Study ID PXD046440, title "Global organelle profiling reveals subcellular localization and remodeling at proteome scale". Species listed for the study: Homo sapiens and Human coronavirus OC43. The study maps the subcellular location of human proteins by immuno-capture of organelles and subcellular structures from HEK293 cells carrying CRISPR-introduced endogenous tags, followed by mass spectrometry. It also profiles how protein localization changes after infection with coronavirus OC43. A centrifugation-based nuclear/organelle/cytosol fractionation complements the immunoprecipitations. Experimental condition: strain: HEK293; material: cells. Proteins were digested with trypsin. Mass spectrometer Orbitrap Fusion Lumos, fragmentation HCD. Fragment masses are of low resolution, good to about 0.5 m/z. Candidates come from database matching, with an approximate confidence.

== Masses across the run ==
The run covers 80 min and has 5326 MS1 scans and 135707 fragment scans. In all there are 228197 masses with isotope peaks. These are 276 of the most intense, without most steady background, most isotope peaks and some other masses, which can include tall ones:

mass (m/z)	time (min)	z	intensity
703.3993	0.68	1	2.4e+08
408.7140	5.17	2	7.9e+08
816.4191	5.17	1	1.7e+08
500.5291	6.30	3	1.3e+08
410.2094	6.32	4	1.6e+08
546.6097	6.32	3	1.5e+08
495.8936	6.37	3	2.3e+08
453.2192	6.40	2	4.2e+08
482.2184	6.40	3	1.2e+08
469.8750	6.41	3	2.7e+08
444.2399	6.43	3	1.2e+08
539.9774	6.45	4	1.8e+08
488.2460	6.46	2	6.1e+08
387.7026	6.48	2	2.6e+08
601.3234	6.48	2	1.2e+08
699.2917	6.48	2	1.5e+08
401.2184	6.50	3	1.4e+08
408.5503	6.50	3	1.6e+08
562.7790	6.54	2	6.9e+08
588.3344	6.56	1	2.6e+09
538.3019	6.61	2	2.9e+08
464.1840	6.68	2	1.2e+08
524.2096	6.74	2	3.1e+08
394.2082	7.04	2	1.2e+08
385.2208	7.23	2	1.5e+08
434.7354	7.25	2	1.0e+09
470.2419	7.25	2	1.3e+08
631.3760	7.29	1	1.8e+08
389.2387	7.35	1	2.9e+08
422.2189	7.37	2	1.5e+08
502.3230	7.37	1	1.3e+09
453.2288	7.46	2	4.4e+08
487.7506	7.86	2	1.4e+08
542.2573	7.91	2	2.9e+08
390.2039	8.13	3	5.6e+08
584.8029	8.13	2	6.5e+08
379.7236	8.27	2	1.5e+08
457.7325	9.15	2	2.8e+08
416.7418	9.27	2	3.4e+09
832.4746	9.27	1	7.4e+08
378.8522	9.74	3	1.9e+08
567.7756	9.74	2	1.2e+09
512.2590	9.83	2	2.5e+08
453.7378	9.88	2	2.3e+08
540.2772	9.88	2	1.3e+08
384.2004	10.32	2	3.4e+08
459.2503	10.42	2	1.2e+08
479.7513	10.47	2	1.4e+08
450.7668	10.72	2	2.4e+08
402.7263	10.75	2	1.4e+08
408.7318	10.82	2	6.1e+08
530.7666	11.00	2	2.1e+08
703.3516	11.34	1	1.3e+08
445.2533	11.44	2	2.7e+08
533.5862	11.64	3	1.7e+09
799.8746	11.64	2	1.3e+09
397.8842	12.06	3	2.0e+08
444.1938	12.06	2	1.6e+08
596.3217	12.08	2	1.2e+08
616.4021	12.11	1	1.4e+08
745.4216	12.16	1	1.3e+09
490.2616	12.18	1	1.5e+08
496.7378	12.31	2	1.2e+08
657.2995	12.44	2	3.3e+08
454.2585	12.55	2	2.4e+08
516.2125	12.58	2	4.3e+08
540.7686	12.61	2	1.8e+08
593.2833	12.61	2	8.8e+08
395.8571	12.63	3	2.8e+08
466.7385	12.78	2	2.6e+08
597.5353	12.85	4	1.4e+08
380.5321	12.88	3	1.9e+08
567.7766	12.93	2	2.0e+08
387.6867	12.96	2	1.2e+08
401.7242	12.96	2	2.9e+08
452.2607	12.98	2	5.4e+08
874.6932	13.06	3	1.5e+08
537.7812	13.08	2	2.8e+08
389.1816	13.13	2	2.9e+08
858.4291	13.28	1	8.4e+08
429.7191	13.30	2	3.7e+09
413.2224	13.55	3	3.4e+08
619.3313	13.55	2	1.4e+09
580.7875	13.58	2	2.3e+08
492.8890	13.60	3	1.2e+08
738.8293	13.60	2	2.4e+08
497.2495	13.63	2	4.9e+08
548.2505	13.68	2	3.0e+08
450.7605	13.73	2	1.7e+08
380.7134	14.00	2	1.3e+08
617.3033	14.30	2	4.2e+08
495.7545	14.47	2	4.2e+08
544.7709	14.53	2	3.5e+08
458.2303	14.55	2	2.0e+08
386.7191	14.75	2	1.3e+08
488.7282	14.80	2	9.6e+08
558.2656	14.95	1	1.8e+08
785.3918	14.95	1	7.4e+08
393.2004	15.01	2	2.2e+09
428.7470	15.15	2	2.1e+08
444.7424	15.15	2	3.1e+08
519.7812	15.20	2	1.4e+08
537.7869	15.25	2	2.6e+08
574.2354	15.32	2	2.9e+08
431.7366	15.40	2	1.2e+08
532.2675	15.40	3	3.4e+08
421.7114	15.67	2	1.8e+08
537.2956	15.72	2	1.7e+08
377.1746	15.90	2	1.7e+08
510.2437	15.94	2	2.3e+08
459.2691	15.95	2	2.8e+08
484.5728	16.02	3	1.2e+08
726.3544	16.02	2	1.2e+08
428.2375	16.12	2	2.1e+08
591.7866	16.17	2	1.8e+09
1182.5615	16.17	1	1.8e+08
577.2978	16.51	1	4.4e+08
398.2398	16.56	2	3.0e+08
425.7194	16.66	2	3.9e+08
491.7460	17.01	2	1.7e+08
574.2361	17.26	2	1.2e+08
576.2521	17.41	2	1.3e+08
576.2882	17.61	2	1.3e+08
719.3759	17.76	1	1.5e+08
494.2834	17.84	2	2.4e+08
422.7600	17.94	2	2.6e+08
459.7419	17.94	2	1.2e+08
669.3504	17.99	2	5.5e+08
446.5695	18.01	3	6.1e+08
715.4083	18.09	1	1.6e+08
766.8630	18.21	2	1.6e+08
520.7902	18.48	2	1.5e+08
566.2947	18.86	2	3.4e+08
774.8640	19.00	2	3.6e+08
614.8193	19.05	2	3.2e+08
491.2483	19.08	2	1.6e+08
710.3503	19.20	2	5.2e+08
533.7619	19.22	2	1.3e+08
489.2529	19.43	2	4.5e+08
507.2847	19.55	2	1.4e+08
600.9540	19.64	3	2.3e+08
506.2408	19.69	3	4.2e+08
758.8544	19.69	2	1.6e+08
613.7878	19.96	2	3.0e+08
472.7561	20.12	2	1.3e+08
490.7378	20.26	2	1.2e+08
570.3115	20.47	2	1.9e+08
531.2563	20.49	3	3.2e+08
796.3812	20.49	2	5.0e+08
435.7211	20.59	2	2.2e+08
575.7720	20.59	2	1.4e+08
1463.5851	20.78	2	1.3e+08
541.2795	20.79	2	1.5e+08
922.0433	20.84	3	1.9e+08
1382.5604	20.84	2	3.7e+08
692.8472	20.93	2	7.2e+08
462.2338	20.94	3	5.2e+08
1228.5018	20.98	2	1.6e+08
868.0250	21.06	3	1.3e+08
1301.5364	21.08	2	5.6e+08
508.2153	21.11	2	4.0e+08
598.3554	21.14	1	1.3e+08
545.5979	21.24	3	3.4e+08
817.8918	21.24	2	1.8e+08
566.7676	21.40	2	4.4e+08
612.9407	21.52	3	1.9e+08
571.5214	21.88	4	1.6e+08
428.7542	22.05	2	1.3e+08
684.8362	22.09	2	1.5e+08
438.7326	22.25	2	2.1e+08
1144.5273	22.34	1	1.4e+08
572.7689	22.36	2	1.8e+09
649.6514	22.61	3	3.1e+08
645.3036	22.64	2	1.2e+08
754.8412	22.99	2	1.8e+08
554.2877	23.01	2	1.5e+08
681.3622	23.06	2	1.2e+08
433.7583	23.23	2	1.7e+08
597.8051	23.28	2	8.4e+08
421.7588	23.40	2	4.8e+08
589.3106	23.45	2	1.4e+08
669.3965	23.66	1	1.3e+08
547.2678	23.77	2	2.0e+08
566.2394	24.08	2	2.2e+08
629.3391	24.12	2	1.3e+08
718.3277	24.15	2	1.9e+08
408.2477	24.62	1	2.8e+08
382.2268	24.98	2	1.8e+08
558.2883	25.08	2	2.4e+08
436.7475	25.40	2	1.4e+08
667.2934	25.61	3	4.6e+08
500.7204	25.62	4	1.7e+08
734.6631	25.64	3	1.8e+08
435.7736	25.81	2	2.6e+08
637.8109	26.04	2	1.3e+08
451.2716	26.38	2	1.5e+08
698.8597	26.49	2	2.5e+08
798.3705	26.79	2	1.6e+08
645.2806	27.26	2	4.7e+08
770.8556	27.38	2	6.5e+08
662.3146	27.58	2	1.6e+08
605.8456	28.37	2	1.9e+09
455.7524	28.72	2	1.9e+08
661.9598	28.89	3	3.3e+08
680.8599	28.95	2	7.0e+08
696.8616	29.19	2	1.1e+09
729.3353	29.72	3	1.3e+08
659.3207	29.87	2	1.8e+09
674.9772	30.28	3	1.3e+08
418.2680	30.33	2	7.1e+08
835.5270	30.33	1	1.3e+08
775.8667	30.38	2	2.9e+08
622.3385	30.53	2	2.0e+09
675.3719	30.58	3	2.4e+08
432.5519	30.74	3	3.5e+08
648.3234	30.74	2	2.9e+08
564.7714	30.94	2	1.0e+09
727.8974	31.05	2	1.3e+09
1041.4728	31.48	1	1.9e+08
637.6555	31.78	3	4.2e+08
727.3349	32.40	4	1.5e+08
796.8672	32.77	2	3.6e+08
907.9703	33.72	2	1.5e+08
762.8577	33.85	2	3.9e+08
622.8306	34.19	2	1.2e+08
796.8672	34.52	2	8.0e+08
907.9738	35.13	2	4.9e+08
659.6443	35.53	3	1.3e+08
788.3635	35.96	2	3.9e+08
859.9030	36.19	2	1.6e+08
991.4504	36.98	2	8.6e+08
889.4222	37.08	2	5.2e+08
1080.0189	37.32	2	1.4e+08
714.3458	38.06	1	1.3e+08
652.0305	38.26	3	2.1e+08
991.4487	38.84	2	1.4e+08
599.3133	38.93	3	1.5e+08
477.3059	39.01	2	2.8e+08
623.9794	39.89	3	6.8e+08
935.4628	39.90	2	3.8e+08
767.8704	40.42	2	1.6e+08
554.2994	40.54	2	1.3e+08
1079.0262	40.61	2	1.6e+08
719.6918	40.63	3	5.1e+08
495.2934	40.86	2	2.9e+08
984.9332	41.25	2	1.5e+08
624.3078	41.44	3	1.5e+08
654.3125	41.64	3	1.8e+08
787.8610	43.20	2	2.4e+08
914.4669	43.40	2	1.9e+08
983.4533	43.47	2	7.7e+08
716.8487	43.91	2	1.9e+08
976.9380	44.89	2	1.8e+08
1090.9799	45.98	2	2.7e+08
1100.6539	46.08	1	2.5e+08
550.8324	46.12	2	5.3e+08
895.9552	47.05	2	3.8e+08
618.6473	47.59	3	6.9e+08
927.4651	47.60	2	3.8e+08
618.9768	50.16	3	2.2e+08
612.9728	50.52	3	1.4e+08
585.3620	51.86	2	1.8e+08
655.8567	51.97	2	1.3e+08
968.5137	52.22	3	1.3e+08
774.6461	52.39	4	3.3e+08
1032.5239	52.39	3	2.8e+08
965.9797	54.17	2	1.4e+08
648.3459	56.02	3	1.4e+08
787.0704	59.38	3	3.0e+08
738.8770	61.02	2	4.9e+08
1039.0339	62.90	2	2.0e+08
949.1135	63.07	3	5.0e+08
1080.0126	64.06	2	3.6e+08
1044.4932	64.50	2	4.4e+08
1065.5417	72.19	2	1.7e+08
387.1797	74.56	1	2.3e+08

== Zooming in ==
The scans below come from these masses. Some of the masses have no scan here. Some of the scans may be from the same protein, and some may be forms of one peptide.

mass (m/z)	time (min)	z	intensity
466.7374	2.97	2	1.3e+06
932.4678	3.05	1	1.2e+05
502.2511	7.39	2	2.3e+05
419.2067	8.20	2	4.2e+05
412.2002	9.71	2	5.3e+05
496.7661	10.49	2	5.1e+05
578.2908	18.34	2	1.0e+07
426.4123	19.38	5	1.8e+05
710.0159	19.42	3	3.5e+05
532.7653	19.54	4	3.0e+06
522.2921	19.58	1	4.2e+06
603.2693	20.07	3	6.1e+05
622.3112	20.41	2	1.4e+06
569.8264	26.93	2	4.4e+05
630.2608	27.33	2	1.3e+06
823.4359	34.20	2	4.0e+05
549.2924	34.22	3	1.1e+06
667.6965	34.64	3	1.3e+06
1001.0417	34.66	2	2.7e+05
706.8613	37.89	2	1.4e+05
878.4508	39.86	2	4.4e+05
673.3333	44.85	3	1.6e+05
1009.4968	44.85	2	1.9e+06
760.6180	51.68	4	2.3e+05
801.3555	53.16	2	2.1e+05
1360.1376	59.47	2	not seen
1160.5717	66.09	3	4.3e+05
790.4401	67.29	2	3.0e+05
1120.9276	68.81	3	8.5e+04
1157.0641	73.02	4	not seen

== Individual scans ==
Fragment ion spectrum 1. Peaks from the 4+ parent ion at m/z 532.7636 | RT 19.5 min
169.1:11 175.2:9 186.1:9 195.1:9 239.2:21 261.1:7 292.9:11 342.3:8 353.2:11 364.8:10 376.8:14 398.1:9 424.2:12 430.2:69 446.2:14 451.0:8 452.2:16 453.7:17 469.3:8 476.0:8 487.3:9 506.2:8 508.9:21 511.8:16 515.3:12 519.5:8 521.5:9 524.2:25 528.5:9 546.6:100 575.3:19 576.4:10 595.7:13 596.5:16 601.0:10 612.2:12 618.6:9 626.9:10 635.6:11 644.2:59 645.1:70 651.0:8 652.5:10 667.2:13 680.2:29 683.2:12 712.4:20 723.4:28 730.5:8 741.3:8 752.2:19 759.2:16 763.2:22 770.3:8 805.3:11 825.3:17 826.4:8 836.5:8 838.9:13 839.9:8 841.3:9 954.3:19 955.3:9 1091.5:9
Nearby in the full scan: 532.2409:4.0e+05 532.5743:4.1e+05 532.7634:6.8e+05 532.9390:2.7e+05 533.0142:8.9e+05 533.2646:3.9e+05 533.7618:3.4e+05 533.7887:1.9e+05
Assigned peaks: 175.2 = y1, 446.2 = y4, 575.3 = y5, 712.4 = y6, 825.3 = y7, 954.3 = y8, 1091.5 = y9, 546.6 = y9²⁺, 364.8 = y9³⁺, 595.7 = y10²⁺, 644.2 = y11²⁺, 430.2 = y11³⁺, 680.2 = y12²⁺, 453.7 = y12³⁺, 723.4 = y13²⁺, 759.2 = y14²⁺, 506.2 = y14³⁺, 838.9 = y15²⁺, 239.2 = b2, 353.2 = b3, 452.2 = b4, 612.2 = b5, 683.2 = b6, 770.3 = b7, 841.3 = b8, 519.5 = b10²⁺, 652.5 = b12²⁺, 752.2 = b7-H2O, 528.5 = precursor-H2O⁴⁺, 576.4 = y5 isotope, 826.4 = y7 isotope, 955.3 = y8 isotope
Call: THNVC(cam)ASAPVHEIHESALR
P(correct): 0.99
Protein: Centriole, cilia and spindle-associated protein (CCSAP, Q6IQ19)

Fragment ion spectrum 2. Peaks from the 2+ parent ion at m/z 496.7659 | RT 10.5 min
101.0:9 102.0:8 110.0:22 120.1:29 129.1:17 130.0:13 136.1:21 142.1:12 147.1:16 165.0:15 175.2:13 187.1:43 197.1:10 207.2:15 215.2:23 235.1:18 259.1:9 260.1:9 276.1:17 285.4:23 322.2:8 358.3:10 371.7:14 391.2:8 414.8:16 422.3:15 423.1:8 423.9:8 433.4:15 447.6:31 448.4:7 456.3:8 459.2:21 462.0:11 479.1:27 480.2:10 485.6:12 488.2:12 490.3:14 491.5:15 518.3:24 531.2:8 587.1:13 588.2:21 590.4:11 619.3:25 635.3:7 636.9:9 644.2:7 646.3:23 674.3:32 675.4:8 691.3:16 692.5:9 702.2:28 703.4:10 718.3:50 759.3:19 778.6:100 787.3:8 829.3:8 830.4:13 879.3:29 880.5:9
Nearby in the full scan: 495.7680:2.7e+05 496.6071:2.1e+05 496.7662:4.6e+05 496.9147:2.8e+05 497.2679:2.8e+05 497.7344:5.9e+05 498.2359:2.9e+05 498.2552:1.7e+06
Assigned peaks: 147.1 = y1, 260.1 = y2, 590.4 = y5, 691.3 = y6, 778.6 = y7, 879.3 = y8, 215.2 = b2, 490.3 = b5, 129.1 = y1-H2O, 674.3 = y6-NH3, 197.1 = b2-H2O, 187.1 = a2, 675.4 = y6-NH3 isotope, 880.5 = y8 isotope
Call: LTSTSNELK
P(correct): 0.99
Protein: UV radiation resistance-associated gene protein (UVRAG, Q9P2Y5)

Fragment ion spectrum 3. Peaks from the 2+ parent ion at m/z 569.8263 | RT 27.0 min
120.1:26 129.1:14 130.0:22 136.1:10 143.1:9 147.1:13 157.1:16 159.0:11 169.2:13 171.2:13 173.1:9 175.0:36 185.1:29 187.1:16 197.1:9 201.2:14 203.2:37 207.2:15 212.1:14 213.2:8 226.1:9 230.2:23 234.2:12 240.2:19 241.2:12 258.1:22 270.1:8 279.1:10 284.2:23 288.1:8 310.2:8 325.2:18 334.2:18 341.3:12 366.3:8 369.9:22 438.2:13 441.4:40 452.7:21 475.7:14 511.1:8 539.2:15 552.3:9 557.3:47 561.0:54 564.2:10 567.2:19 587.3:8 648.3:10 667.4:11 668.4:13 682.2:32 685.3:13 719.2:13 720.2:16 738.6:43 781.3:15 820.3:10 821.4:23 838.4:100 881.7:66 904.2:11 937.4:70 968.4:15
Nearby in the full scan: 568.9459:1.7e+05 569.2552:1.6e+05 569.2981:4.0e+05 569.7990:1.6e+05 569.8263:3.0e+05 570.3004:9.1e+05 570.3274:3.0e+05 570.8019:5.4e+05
Assigned peaks: 147.1 = y1, 234.2 = y2, 557.3 = y5, 685.3 = y6, 881.7 = y8, 441.4 = y8²⁺, 258.1 = b2, 129.1 = y1-H2O, 668.4 = y6-NH3, 240.2 = b2-H2O, 230.2 = a2, 561.0 = precursor-H2O²⁺
Call: QEPVQPLLSK
P(correct): 0.99
Protein: Protein FAM110A (FAM110A, Q9BQ89)

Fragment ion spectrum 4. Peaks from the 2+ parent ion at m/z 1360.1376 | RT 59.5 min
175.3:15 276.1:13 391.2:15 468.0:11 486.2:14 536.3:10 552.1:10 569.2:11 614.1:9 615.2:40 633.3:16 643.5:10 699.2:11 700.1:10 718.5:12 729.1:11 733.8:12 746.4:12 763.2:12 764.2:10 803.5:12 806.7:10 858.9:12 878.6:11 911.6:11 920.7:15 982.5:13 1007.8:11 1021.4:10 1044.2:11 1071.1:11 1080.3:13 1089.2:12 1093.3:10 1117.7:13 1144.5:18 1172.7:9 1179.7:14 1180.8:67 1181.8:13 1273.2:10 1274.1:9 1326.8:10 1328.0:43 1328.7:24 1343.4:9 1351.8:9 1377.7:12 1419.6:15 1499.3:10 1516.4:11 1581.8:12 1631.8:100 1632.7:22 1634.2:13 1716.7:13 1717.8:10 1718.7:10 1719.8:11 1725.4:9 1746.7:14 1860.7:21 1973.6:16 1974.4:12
Assigned peaks: 175.3 = y1, 276.1 = y2, 536.3 = y4, 763.2 = y6, 878.6 = y7, 1144.5 = y9, 1419.6 = y11, 1631.8 = y13, 1746.7 = y14, 1860.7 = y15, 1044.2 = y17²⁺, 1117.7 = y18²⁺, 486.2 = b4, 633.3 = b5, 1273.2 = b21²⁺, 468.0 = b4-H2O, 615.2 = b5-H2O, 729.1 = b6-NH3, 746.4 = b6 or y6-NH3, 1632.7 = y13 isotope
Call: EIENM(ox)ILNDPDFQHEDLNFLTR
P(correct): 0.99
Protein: Peroxisomal acyl-coenzyme A oxidase 1 (ACOX1, Q15067)

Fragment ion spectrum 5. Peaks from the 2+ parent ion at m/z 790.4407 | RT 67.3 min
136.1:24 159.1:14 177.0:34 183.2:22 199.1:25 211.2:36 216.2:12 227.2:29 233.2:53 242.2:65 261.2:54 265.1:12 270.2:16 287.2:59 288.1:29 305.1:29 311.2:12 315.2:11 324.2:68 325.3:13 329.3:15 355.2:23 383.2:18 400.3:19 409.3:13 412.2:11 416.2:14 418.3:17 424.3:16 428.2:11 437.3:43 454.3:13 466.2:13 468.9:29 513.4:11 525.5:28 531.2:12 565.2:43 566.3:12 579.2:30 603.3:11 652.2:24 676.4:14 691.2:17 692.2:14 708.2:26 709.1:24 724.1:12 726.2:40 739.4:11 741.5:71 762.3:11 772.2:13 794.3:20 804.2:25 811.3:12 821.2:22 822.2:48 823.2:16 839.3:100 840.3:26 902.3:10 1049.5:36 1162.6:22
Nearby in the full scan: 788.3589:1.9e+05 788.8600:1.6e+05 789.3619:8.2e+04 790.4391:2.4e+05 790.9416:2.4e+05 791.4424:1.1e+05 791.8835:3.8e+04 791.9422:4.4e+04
Assigned peaks: 177.0 = y2, 305.1 = y3, 418.3 = y4, 531.2 = y5, 741.5 = y7, 261.2 = b2, 424.3 = b3, 726.2 = b6, 839.3 = b7, 1049.5 = b9, 1162.6 = b10, 159.1 = y2-H2O, 708.2 = b6-H2O, 821.2 = b7-H2O, 233.2 = a2, 136.1 = Imm-Y, 840.3 = b7 isotope
Call: LFYTSNIPIILQSA
P(correct): 0.99
Protein: Protein transport protein Sec61 subunit alpha isoform 1 (SEC61A1, P61619) (or a close relative)

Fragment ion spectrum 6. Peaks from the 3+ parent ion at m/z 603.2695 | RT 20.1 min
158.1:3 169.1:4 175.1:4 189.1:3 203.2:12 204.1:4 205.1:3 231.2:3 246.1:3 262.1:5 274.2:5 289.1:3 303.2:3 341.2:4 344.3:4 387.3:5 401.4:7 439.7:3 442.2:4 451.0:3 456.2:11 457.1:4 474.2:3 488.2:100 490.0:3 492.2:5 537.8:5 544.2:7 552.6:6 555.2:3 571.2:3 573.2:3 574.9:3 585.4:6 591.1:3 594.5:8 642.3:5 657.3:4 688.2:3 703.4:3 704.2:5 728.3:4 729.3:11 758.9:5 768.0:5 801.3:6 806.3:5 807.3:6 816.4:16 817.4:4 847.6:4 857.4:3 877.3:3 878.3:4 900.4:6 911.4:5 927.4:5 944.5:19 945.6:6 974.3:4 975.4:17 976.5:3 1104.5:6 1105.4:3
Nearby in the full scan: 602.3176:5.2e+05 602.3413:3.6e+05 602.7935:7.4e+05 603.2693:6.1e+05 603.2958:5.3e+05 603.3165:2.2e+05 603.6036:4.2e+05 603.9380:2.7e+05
Assigned peaks: 341.2 = y3, 442.2 = y4, 555.2 = y5, 642.3 = y6, 729.3 = y7, 816.4 = y8, 944.5 = y9, 1104.5 = y10, 703.4 = y13²⁺, 768.0 = y14²⁺, 274.2 = b2, 704.2 = b6, 974.3 = b8-H2O, 246.1 = a2, 817.4 = y8 isotope, 945.6 = y9 isotope, 1105.4 = y10 isotope
Call: LC(cam)ESDVC(cam)QSSSLTGHK
P(correct): 0.99
Protein: Zinc finger and SCAN domain-containing protein 26 (ZSCAN26, Q16670)

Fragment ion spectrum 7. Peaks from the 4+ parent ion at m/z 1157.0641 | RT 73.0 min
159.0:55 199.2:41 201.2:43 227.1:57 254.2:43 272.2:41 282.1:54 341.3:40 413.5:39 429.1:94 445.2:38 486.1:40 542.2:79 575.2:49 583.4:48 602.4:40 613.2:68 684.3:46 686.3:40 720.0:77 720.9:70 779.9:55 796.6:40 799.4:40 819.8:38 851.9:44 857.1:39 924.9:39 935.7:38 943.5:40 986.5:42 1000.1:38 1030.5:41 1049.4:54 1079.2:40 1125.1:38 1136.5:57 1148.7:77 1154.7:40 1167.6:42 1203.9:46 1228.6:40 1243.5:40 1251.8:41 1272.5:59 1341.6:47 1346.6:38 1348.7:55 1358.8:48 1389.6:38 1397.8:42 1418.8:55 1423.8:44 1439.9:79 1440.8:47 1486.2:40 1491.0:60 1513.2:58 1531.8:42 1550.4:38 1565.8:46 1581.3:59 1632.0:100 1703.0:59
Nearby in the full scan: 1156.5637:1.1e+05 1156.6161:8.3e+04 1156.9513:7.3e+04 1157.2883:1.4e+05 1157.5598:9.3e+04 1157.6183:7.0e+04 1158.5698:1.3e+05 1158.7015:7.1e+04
Assigned peaks: none made
Call: no reliable match

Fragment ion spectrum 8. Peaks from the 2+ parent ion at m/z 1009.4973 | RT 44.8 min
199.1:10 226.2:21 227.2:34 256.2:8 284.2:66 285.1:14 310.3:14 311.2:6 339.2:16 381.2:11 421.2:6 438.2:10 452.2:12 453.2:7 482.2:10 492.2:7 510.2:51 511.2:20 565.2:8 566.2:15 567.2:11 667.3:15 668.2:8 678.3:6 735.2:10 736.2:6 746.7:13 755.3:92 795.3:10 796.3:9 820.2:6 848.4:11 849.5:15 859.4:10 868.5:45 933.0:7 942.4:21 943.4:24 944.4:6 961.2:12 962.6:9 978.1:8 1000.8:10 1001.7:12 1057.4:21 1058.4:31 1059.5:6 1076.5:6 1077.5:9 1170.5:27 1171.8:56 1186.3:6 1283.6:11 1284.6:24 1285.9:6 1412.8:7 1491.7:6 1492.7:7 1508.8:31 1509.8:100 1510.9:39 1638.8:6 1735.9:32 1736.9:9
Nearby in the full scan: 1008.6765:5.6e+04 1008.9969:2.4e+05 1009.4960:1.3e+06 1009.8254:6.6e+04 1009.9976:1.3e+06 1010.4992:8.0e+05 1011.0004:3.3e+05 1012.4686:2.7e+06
Assigned peaks: 310.3 = y2, 438.2 = y3, 566.2 = y4, 667.3 = y5, 795.3 = y6, 942.4 = y7, 1057.4 = y8, 1170.5 = y9, 1283.6 = y10, 1508.8 = y12, 755.3 = y12²⁺, 284.2 = b3, 381.2 = b4, 510.2 = b5, 735.2 = b7, 848.4 = b8, 1076.5 = b10, 421.2 = y3-NH3, 1491.7 = y12-NH3, 492.2 = b5-H2O, 943.4 = b9-H2O, 1058.4 = b10-H2O, 256.2 = a3, 482.2 = a5, 961.2 = y16²⁺ or b9, 511.2 = b5 isotope, 668.2 = y5 isotope, 736.2 = b7 isotope, 1492.7 = y12-NH3 isotope
Call: PGEPEPQILDFQTQQYK
P(correct): 0.99
Protein: Peroxisomal acyl-coenzyme A oxidase 1 (ACOX1, Q15067)

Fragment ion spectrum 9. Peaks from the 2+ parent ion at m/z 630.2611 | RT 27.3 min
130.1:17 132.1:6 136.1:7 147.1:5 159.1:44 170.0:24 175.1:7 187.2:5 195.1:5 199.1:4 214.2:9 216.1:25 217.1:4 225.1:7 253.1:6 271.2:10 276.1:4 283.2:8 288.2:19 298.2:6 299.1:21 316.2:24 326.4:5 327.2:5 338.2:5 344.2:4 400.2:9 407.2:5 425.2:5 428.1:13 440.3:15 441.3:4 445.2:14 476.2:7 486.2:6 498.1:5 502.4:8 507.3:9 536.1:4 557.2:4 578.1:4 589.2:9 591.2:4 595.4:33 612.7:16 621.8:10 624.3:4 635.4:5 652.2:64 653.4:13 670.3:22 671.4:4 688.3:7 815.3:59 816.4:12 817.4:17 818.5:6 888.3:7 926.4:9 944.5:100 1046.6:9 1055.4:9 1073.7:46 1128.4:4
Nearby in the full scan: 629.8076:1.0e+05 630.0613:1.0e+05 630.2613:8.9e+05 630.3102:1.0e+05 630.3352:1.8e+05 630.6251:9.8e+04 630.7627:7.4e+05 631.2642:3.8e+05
Assigned peaks: 175.1 = y1, 338.2 = y2, 498.1 = y3, 595.4 = y4, 652.2 = y5, 815.3 = y6, 944.5 = y7, 1073.7 = y8, 316.2 = b2, 445.2 = b3, 635.4 = y5-NH3, 926.4 = y7-H2O, 1055.4 = y8-H2O, 288.2 = a2, 136.1 = Imm-Y, 653.4 = y5 isotope, 816.4 = y6 isotope
Call: WEEYGPC(cam)YR
P(correct): 0.99
Protein: Centriole, cilia and spindle-associated protein (CCSAP, Q6IQ19)

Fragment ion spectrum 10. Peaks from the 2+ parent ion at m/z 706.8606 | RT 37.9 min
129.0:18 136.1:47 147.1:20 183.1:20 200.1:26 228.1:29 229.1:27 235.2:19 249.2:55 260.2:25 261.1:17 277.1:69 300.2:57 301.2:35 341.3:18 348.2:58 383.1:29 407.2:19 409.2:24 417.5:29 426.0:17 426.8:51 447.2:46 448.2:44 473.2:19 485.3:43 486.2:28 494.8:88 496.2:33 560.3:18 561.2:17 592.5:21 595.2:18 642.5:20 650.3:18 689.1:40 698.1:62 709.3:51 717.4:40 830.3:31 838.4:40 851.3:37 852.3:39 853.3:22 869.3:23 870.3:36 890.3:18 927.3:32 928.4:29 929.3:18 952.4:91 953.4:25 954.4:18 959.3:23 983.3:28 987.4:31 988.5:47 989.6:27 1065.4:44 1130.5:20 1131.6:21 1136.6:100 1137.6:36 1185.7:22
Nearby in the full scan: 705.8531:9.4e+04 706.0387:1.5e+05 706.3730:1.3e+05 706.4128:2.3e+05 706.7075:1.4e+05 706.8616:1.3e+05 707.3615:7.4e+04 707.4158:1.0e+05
Assigned peaks: 409.2 = y3, 496.2 = y4, 595.2 = y5, 709.3 = y6, 838.4 = y7, 952.4 = y8, 1065.4 = y9, 1136.6 = y10, 650.3 = y11²⁺, 277.1 = b2, 348.2 = b3, 249.2 = a2, 698.1 = precursor-H2O²⁺, 136.1 = Imm-Y, 953.4 = y8 isotope, 1137.6 = y10 isotope
Call: IYALNENVSSFR
P(correct): 0.99
Protein: UV radiation resistance-associated gene protein (UVRAG, Q9P2Y5)

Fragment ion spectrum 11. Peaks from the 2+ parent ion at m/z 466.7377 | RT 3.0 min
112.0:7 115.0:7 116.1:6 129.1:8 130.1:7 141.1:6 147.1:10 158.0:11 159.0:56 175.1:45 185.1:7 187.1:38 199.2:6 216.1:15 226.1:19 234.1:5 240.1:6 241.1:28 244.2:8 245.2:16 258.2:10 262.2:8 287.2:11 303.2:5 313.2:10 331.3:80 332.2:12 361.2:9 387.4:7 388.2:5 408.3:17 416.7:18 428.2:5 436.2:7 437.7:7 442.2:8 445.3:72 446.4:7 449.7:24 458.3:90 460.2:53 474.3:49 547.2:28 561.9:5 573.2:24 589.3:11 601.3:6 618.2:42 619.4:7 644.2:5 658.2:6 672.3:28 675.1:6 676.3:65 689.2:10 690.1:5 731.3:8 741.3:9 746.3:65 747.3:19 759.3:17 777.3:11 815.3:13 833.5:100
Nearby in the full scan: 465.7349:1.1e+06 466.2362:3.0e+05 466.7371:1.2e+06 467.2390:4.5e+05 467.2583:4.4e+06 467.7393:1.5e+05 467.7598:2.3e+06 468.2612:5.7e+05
Assigned peaks: 147.1 = y1, 234.1 = y2, 331.3 = y3, 460.2 = y4, 547.2 = y5, 618.2 = y6, 689.2 = y7, 746.3 = y8, 833.5 = y9, 187.1 = b2, 244.2 = b3, 129.1 = y1-H2O, 313.2 = y3-H2O, 442.2 = y4-H2O, 601.3 = y6-NH3, 672.3 = y7-NH3, 815.3 = y9-H2O, 226.1 = b3-H2O, 159.0 = a2, 287.2 = a4, 216.1 = a3 or y2-H2O, 619.4 = y6 isotope, 690.1 = y7 isotope, 747.3 = y8 isotope
Call: VSGAASEPSK
P(correct): 0.99
Protein: Uncharacterized protein C6orf47 (C6orf47, O95873)

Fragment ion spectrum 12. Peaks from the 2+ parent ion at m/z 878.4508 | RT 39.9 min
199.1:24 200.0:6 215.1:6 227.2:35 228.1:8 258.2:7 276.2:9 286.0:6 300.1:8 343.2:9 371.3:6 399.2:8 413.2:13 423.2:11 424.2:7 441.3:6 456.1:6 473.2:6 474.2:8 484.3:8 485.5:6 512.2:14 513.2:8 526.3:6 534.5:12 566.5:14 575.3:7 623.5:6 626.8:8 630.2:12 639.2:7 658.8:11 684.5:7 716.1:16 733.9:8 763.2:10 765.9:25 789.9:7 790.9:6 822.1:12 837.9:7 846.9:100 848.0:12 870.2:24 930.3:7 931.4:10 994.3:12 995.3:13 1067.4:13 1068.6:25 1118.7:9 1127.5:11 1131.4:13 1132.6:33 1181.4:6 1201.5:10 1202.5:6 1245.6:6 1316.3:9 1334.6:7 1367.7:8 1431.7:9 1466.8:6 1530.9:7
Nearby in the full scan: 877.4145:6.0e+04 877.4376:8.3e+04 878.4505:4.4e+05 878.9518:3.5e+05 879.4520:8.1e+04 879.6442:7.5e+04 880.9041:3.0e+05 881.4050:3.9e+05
Assigned peaks: 276.2 = y2, 639.2 = y5, 994.3 = y8, 1131.4 = y9, 566.5 = y9²⁺, 716.1 = y12²⁺, 822.1 = y14²⁺, 227.2 = b2, 441.3 = b4, 512.2 = b5, 258.2 = y2-H2O, 1201.5 = b11-NH3, 199.1 = a2, 413.2 = a4, 484.3 = a5, 423.2 = y3 or b4-H2O, 870.2 = precursor-NH3²⁺, 1202.5 = b11-NH3 isotope
Call: LLVDAIHNQLTDM(ox)EK
P(correct): 0.99
Protein: Ufm1-specific protease 2 (UFSP2, Q9NUQ7)

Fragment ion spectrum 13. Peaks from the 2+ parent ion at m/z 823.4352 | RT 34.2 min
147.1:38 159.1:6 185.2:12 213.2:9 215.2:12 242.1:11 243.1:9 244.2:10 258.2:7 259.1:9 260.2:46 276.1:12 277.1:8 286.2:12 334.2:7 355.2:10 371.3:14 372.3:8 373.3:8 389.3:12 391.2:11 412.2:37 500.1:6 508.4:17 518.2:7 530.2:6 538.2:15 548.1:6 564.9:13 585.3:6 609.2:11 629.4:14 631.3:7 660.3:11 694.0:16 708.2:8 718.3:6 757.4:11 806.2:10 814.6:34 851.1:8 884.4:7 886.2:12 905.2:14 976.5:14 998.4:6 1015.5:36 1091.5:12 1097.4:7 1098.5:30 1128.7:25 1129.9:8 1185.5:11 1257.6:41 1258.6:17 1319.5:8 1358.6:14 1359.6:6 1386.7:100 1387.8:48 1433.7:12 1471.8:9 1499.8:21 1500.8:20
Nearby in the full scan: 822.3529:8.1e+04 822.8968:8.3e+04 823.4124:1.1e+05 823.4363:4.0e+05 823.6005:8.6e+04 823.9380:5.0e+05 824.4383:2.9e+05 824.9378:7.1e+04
Assigned peaks: 147.1 = y1, 260.2 = y2, 389.3 = y3, 518.2 = y4, 631.3 = y5, 159.1 = b2, 373.3 = b4, 757.4 = b7, 1015.5 = b9, 508.4 = b9²⁺, 1128.7 = b10, 564.9 = b10²⁺, 1257.6 = b11, 629.4 = b11²⁺, 1499.8 = b13, 371.3 = y3-H2O, 242.1 = b3-H2O, 355.2 = b4-H2O, 998.4 = b9-NH3, 1471.8 = a13, 694.0 = y11²⁺ or b12²⁺, 1386.7 = y11 or b12, 814.6 = precursor-H2O²⁺, 1129.9 = b10 isotope, 1258.6 = b11 isotope, 1500.8 = b13 isotope
Call: ASTLLRDEELEEIK
P(correct): 0.99
Protein: Calcineurin B homologous protein 1 (CHP1, Q99653)

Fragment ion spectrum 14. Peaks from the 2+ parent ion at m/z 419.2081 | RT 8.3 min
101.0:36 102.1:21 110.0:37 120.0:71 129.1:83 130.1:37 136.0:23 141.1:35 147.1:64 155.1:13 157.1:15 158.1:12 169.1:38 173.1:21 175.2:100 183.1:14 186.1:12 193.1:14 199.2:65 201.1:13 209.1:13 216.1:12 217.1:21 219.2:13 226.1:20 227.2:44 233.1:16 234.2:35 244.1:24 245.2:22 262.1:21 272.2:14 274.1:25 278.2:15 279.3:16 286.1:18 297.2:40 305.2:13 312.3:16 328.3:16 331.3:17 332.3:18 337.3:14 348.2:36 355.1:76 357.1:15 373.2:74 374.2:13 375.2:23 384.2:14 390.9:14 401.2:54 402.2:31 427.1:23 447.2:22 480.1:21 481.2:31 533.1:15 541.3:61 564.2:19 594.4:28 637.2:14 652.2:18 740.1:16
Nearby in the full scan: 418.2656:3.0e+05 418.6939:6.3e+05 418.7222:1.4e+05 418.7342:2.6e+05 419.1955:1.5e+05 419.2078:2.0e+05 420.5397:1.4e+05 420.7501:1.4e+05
Assigned peaks: 147.1 = y1, 234.2 = y2, 348.2 = y3, 447.2 = y4, 594.4 = y5, 355.1 = y6²⁺, 244.1 = b2, 129.1 = y1-H2O, 217.1 = y2-NH3, 226.1 = b2-H2O, 373.2 = b3-H2O, 216.1 = a2 or y2-H2O, 120.0 = Imm-F
Call: ENFVNSK
P(correct): 0.99
Protein: ATP-dependent RNA helicase DHX33 (DHX33, Q9H6R0)

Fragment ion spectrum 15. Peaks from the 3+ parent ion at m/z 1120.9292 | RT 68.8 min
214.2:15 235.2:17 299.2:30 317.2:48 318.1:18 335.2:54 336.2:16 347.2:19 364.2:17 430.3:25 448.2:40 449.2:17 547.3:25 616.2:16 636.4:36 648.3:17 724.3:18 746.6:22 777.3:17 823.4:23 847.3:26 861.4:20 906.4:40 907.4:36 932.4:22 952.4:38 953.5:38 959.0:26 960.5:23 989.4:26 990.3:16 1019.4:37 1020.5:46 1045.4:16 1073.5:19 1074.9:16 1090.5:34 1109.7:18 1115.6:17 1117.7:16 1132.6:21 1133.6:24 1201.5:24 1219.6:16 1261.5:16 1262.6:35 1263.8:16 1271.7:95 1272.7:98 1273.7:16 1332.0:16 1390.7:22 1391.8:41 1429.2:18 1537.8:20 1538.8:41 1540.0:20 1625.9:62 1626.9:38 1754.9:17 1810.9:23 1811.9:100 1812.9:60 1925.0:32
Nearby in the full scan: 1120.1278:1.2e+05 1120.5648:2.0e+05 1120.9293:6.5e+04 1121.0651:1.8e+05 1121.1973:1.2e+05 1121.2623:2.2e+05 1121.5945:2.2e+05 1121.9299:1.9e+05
Assigned peaks: 847.3 = y8, 960.5 = y9, 1073.5 = y10, 1271.7 = y12, 636.4 = y12²⁺, 364.2 = b3, 724.3 = b6, 823.4 = b7, 952.4 = b8, 989.4 = b17²⁺, 1045.4 = b18²⁺, 1201.5 = b21²⁺, 430.3 = y4-NH3, 1811.9 = b16-H2O, 906.4 = b16-H2O²⁺, 1812.9 = b16-H2O isotope
Call: LHLVNFVEPVGLNYSM(ox)FIPTLLNQGTTAQK
P(correct): 0.90
Protein: Peroxisomal acyl-coenzyme A oxidase 1 (ACOX1, Q15067)

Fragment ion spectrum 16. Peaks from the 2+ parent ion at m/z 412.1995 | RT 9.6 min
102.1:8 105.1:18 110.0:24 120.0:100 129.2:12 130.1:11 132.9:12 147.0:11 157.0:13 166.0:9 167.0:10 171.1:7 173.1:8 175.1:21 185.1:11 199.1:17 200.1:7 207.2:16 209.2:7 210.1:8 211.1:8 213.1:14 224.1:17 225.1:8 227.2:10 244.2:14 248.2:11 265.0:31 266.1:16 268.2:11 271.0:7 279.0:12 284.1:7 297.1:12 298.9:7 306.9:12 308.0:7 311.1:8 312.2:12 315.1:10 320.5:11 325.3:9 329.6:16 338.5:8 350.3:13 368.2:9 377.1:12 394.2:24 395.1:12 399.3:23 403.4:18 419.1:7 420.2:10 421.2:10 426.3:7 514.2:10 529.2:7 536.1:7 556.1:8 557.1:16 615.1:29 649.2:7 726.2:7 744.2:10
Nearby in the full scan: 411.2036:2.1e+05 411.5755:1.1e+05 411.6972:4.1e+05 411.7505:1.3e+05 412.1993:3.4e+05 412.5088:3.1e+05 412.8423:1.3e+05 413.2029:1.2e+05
Assigned peaks: none made
Call: no confident match

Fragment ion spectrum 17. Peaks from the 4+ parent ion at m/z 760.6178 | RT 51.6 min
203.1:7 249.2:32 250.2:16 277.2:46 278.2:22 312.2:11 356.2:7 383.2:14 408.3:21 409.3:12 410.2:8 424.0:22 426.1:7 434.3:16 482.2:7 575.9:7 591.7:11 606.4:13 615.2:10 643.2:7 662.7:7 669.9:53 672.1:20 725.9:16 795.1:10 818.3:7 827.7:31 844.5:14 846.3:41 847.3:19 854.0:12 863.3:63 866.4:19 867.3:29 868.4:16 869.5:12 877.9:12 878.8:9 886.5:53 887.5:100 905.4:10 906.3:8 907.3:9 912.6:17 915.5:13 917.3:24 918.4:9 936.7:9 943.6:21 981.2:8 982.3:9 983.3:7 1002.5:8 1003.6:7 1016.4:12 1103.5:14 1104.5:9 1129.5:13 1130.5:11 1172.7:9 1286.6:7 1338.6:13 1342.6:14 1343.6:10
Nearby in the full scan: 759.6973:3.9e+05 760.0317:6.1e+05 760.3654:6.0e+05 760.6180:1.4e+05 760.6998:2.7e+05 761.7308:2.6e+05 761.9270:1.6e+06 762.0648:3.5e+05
Assigned peaks: 846.3 = y7, 917.3 = y8, 1016.4 = y9, 1103.5 = y10, 1286.6 = y23²⁺, 867.3 = b8, 434.3 = b8²⁺, 981.2 = b9, 615.2 = b11²⁺, 1342.6 = b12, 827.7 = b15²⁺, 863.3 = b16²⁺, 912.6 = b17²⁺, 818.3 = b15-H2O²⁺, 854.0 = b16-H2O²⁺, 847.3 = y7 isotope, 868.4 = b8 isotope, 918.4 = y8 isotope, 1104.5 = y10 isotope, 1343.6 = b12 isotope
Call: ESGGHHYVNM(ox)TLPVDAVISVAPEETWGK
P(correct): 0.90
Protein: Ufm1-specific protease 2 (UFSP2, Q9NUQ7)

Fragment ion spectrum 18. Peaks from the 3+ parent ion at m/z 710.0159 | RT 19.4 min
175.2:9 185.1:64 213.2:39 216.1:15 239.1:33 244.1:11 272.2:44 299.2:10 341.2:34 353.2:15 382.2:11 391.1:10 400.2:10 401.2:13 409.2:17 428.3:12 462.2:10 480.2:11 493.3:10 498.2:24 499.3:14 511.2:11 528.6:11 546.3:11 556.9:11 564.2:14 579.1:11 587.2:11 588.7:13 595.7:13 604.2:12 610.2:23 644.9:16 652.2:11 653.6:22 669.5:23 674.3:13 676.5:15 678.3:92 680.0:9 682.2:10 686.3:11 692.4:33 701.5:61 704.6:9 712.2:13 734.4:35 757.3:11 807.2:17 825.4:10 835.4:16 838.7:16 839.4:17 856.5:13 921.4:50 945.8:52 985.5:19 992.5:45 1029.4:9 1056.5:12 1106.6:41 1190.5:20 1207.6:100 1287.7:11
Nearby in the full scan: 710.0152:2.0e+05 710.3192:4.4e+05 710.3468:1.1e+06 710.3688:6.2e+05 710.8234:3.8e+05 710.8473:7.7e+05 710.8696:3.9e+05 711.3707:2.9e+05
The same neutral mass as scan 1, in a different charge state and at about the same time. Recurring here: that scan's b2, b3, y1, y6, y7, y9²⁺, y10²⁺ and y12²⁺.
Assigned peaks: 175.2 = y1, 712.2 = y6, 825.4 = y7, 546.3 = y9²⁺, 1190.5 = y10, 595.7 = y10²⁺, 1287.7 = y11, 680.0 = y12²⁺, 945.8 = y17²⁺, 676.5 = y18³⁺, 239.1 = b2, 353.2 = b3, 341.2 = y3-H2O, 428.3 = y4-H2O, 652.2 = b12²⁺ or b18³⁺
Call: THNVC(cam)ASAPVHEIHESALR
P(correct): 0.99
Protein: Centriole, cilia and spindle-associated protein (CCSAP, Q6IQ19)

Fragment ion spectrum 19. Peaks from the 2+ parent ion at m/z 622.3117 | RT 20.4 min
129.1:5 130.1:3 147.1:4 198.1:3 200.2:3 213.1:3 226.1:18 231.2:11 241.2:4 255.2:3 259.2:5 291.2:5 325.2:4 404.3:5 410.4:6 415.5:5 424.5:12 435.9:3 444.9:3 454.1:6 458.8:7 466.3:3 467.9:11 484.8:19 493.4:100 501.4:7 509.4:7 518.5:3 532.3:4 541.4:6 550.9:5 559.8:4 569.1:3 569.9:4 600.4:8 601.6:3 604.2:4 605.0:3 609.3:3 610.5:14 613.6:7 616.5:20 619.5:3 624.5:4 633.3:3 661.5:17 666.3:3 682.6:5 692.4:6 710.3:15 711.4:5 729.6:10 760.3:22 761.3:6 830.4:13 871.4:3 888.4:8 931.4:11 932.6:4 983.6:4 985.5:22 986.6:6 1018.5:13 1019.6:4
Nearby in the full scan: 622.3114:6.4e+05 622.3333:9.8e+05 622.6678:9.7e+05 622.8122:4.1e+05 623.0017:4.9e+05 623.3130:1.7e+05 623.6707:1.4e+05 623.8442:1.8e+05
Assigned peaks: 147.1 = y1, 291.2 = y3, 404.3 = y4, 532.3 = y5, 661.5 = y6, 760.3 = y7, 888.4 = y8, 985.5 = y9, 493.4 = y9²⁺, 259.2 = b2, 129.1 = y1-H2O, 871.4 = y8-NH3, 241.2 = b2-H2O, 466.3 = b4-H2O, 231.2 = a2, 761.3 = y7 isotope, 986.6 = y9 isotope
Call: EEPQVEQLGSK
P(correct): 0.99
Protein: Uncharacterized protein C6orf47 (C6orf47, O95873)

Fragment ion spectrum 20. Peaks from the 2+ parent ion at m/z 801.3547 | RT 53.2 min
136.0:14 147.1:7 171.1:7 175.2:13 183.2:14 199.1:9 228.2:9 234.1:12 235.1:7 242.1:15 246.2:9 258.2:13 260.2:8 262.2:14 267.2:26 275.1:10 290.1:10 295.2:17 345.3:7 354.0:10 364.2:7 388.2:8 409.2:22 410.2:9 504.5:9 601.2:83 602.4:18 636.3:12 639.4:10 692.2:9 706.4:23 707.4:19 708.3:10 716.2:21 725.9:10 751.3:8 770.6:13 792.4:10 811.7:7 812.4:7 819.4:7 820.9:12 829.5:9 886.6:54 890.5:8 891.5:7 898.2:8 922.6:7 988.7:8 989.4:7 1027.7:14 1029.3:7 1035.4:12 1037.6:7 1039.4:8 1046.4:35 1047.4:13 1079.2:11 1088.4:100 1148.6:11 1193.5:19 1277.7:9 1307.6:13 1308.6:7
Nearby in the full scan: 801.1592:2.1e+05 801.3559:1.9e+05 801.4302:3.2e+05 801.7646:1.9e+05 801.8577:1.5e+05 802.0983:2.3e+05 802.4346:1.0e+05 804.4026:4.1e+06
Assigned peaks: 175.2 = y1, 246.2 = y2, 601.2 = y5, 829.5 = y7, 1046.4 = y9, 1193.5 = y10, 1307.6 = y11, 295.2 = b2, 409.2 = b3, 228.2 = y2-H2O, 812.4 = y7-NH3, 1029.3 = y9-NH3, 267.2 = a2, 716.2 = b5 or y6, 886.6 = y8 or b7, 792.4 = precursor-H2O²⁺, 602.4 = y5 isotope, 1047.4 = y9 isotope, 1308.6 = y11 isotope
Call: FFNFC(cam)GLDPEEAR
P(correct): 0.99
Protein: Protein FAM110A (FAM110A, Q9BQ89)

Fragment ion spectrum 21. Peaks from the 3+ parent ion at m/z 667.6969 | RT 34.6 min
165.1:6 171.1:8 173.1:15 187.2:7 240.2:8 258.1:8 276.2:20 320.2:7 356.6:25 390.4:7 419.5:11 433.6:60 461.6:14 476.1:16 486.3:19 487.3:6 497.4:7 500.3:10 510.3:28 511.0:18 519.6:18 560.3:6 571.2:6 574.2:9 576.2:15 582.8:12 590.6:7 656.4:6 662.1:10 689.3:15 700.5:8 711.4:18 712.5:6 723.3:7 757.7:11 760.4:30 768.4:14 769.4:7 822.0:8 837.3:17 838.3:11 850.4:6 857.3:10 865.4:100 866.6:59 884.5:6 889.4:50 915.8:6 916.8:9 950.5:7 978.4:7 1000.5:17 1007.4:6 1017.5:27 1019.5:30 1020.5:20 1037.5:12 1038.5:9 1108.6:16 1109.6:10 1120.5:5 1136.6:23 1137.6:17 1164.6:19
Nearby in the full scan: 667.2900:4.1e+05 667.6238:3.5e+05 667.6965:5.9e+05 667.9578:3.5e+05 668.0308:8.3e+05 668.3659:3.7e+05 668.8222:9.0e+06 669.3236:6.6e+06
Assigned peaks: 276.2 = y2, 486.3 = y4, 711.4 = y7, 768.4 = y8, 865.4 = y9, 433.6 = y9²⁺, 1164.6 = y12, 582.8 = y12²⁺, 497.4 = b5, 723.3 = b7, 837.3 = b9, 950.5 = b10, 476.1 = b10²⁺, 1037.5 = b11, 519.6 = b11²⁺, 1136.6 = b12, 258.1 = y2-H2O, 576.2 = b6-H2O, 1019.5 = b11-H2O, 510.3 = b11-H2O²⁺, 487.3 = y4 isotope, 712.5 = y7 isotope, 769.4 = y8 isotope, 838.3 = b9 isotope, 866.6 = y9 isotope, 1020.5 = b11-H2O isotope, 1038.5 = b11 isotope, 1137.6 = b12 isotope
Call: RPGVSPEGGLSVPGPGAPLEK
P(correct): 0.99
Protein: Uncharacterized protein C6orf47 (C6orf47, O95873)

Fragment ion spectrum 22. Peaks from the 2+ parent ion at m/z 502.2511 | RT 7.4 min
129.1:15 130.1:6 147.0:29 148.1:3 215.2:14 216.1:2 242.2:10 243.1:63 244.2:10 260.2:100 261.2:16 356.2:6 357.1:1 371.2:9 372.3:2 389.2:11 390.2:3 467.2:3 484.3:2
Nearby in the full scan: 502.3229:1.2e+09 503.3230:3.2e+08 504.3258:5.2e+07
Assigned peaks: 147.0 = y1, 260.2 = y2, 389.2 = y3, 243.1 = b2, 371.2 = b3, 129.1 = y1-H2O, 242.2 = y2-H2O, 215.2 = a2, 372.3 = b3 isotope, 390.2 = y3 isotope
Call: EIQDEELK
P(correct): 0.99
Protein: AP-5 complex subunit zeta-1 (AP5Z1, O43299)

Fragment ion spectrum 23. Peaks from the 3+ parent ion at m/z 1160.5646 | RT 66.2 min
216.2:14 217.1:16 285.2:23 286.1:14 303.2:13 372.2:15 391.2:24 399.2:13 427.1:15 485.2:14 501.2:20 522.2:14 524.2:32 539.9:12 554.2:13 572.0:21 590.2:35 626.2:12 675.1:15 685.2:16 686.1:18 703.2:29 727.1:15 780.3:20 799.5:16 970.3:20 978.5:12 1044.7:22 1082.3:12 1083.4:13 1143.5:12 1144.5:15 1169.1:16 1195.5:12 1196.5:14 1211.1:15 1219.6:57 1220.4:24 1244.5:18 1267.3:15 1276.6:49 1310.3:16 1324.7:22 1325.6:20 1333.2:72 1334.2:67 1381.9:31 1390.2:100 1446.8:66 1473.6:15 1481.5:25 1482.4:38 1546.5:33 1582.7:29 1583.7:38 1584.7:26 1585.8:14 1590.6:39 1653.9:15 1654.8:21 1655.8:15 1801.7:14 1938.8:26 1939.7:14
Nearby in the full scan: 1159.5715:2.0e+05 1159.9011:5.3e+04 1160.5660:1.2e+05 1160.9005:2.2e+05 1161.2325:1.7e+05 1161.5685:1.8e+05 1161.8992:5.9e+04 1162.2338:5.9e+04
Assigned peaks: 391.2 = y3, 522.2 = y4, 780.3 = y6, 1143.5 = y9, 1244.5 = y10, 1582.7 = y13, 1653.9 = y14, 1219.6 = y21²⁺, 1481.5 = y26²⁺, 303.2 = b3, 590.2 = b6, 703.2 = b7, 1144.5 = b11, 978.5 = y8-H2O, 285.2 = b3-H2O, 372.2 = b4-H2O, 501.2 = b5-H2O, 685.2 = b7-H2O, 799.5 = b8-NH3
Call: SSQSEALLNITNNGIHFAPLQTFTDEEMMIK
P(correct): 0.90
Protein: Short/branched chain specific acyl-CoA dehydrogenase, mitochondrial (ACADSB, P45954)

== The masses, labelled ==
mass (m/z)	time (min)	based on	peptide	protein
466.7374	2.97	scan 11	VSGAASEPSK	C6orf47
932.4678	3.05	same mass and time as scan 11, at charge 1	VSGAASEPSK	C6orf47
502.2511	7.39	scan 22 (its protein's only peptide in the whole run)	EIQDEELK	AP5Z1 (rests on one peptide)
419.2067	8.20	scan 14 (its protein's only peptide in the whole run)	ENFVNSK	DHX33 (rests on one peptide)
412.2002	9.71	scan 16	no label	-
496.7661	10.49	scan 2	LTSTSNELK	UVRAG
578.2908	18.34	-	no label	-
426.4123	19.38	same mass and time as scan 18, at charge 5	THNVC(cam)ASAPVHEIHESALR	CCSAP
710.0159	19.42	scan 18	THNVC(cam)ASAPVHEIHESALR	CCSAP
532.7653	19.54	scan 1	THNVC(cam)ASAPVHEIHESALR	CCSAP
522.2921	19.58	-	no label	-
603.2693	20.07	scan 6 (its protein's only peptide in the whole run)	LC(cam)ESDVC(cam)QSSSLTGHK	ZSCAN26 (rests on one peptide)
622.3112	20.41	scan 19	EEPQVEQLGSK	C6orf47
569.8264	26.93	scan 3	QEPVQPLLSK	FAM110A
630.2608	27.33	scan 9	WEEYGPC(cam)YR	CCSAP
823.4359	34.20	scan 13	ASTLLRDEELEEIK	CHP1
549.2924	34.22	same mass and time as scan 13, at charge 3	ASTLLRDEELEEIK	CHP1
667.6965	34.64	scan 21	RPGVSPEGGLSVPGPGAPLEK	C6orf47
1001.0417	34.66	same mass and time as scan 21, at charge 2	RPGVSPEGGLSVPGPGAPLEK	C6orf47
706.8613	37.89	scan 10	IYALNENVSSFR	UVRAG
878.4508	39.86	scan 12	LLVDAIHNQLTDM(ox)EK	UFSP2
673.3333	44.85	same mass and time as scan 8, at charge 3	PGEPEPQILDFQTQQYK	ACOX1
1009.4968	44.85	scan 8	PGEPEPQILDFQTQQYK	ACOX1
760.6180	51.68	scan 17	ESGGHHYVNM(ox)TLPVDAVISVAPEETWGK	UFSP2
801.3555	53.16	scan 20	FFNFC(cam)GLDPEEAR	FAM110A
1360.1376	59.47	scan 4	EIENM(ox)ILNDPDFQHEDLNFLTR	ACOX1
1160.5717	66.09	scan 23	SSQSEALLNITNNGIHFAPLQTFTDEEMMIK	ACADSB
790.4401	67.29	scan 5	LFYTSNIPIILQSA	SEC61A1 (or a close relative)
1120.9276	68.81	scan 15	LHLVNFVEPVGLNYSM(ox)FIPTLLNQGTTAQK	ACOX1
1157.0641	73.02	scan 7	no label	-

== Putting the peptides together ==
- Scans 1, 9 and 18: 2 peptides of Centriole, cilia and spindle-associated protein (CCSAP, Q6IQ19). These scans cover residues 20-28 and 201-219 of its 270 residues.
- Scans 2 and 10: 2 peptides of UV radiation resistance-associated gene protein (UVRAG, Q9P2Y5). These scans cover residues 226-234 and 680-691 of its 699 residues.
- Scans 3 and 20: 2 peptides of Protein FAM110A (FAM110A, Q9BQ89). These scans cover residues 64-73 and 205-217 of its 295 residues.
- Scans 4, 8 and 15: 3 peptides of Peroxisomal acyl-coenzyme A oxidase 1 (ACOX1, Q15067). These scans cover residues 35-56, 91-120 and 314-330 of its 660 residues.
- Scans 11, 19 and 21: 3 peptides of Uncharacterized protein C6orf47 (C6orf47, O95873). These scans cover residues 66-86 and 127-147 of its 294 residues.
- Scans 12 and 17: 2 peptides of Ufm1-specific protease 2 (UFSP2, Q9NUQ7). These scans cover residues 137-164 and 168-182 of its 469 residues.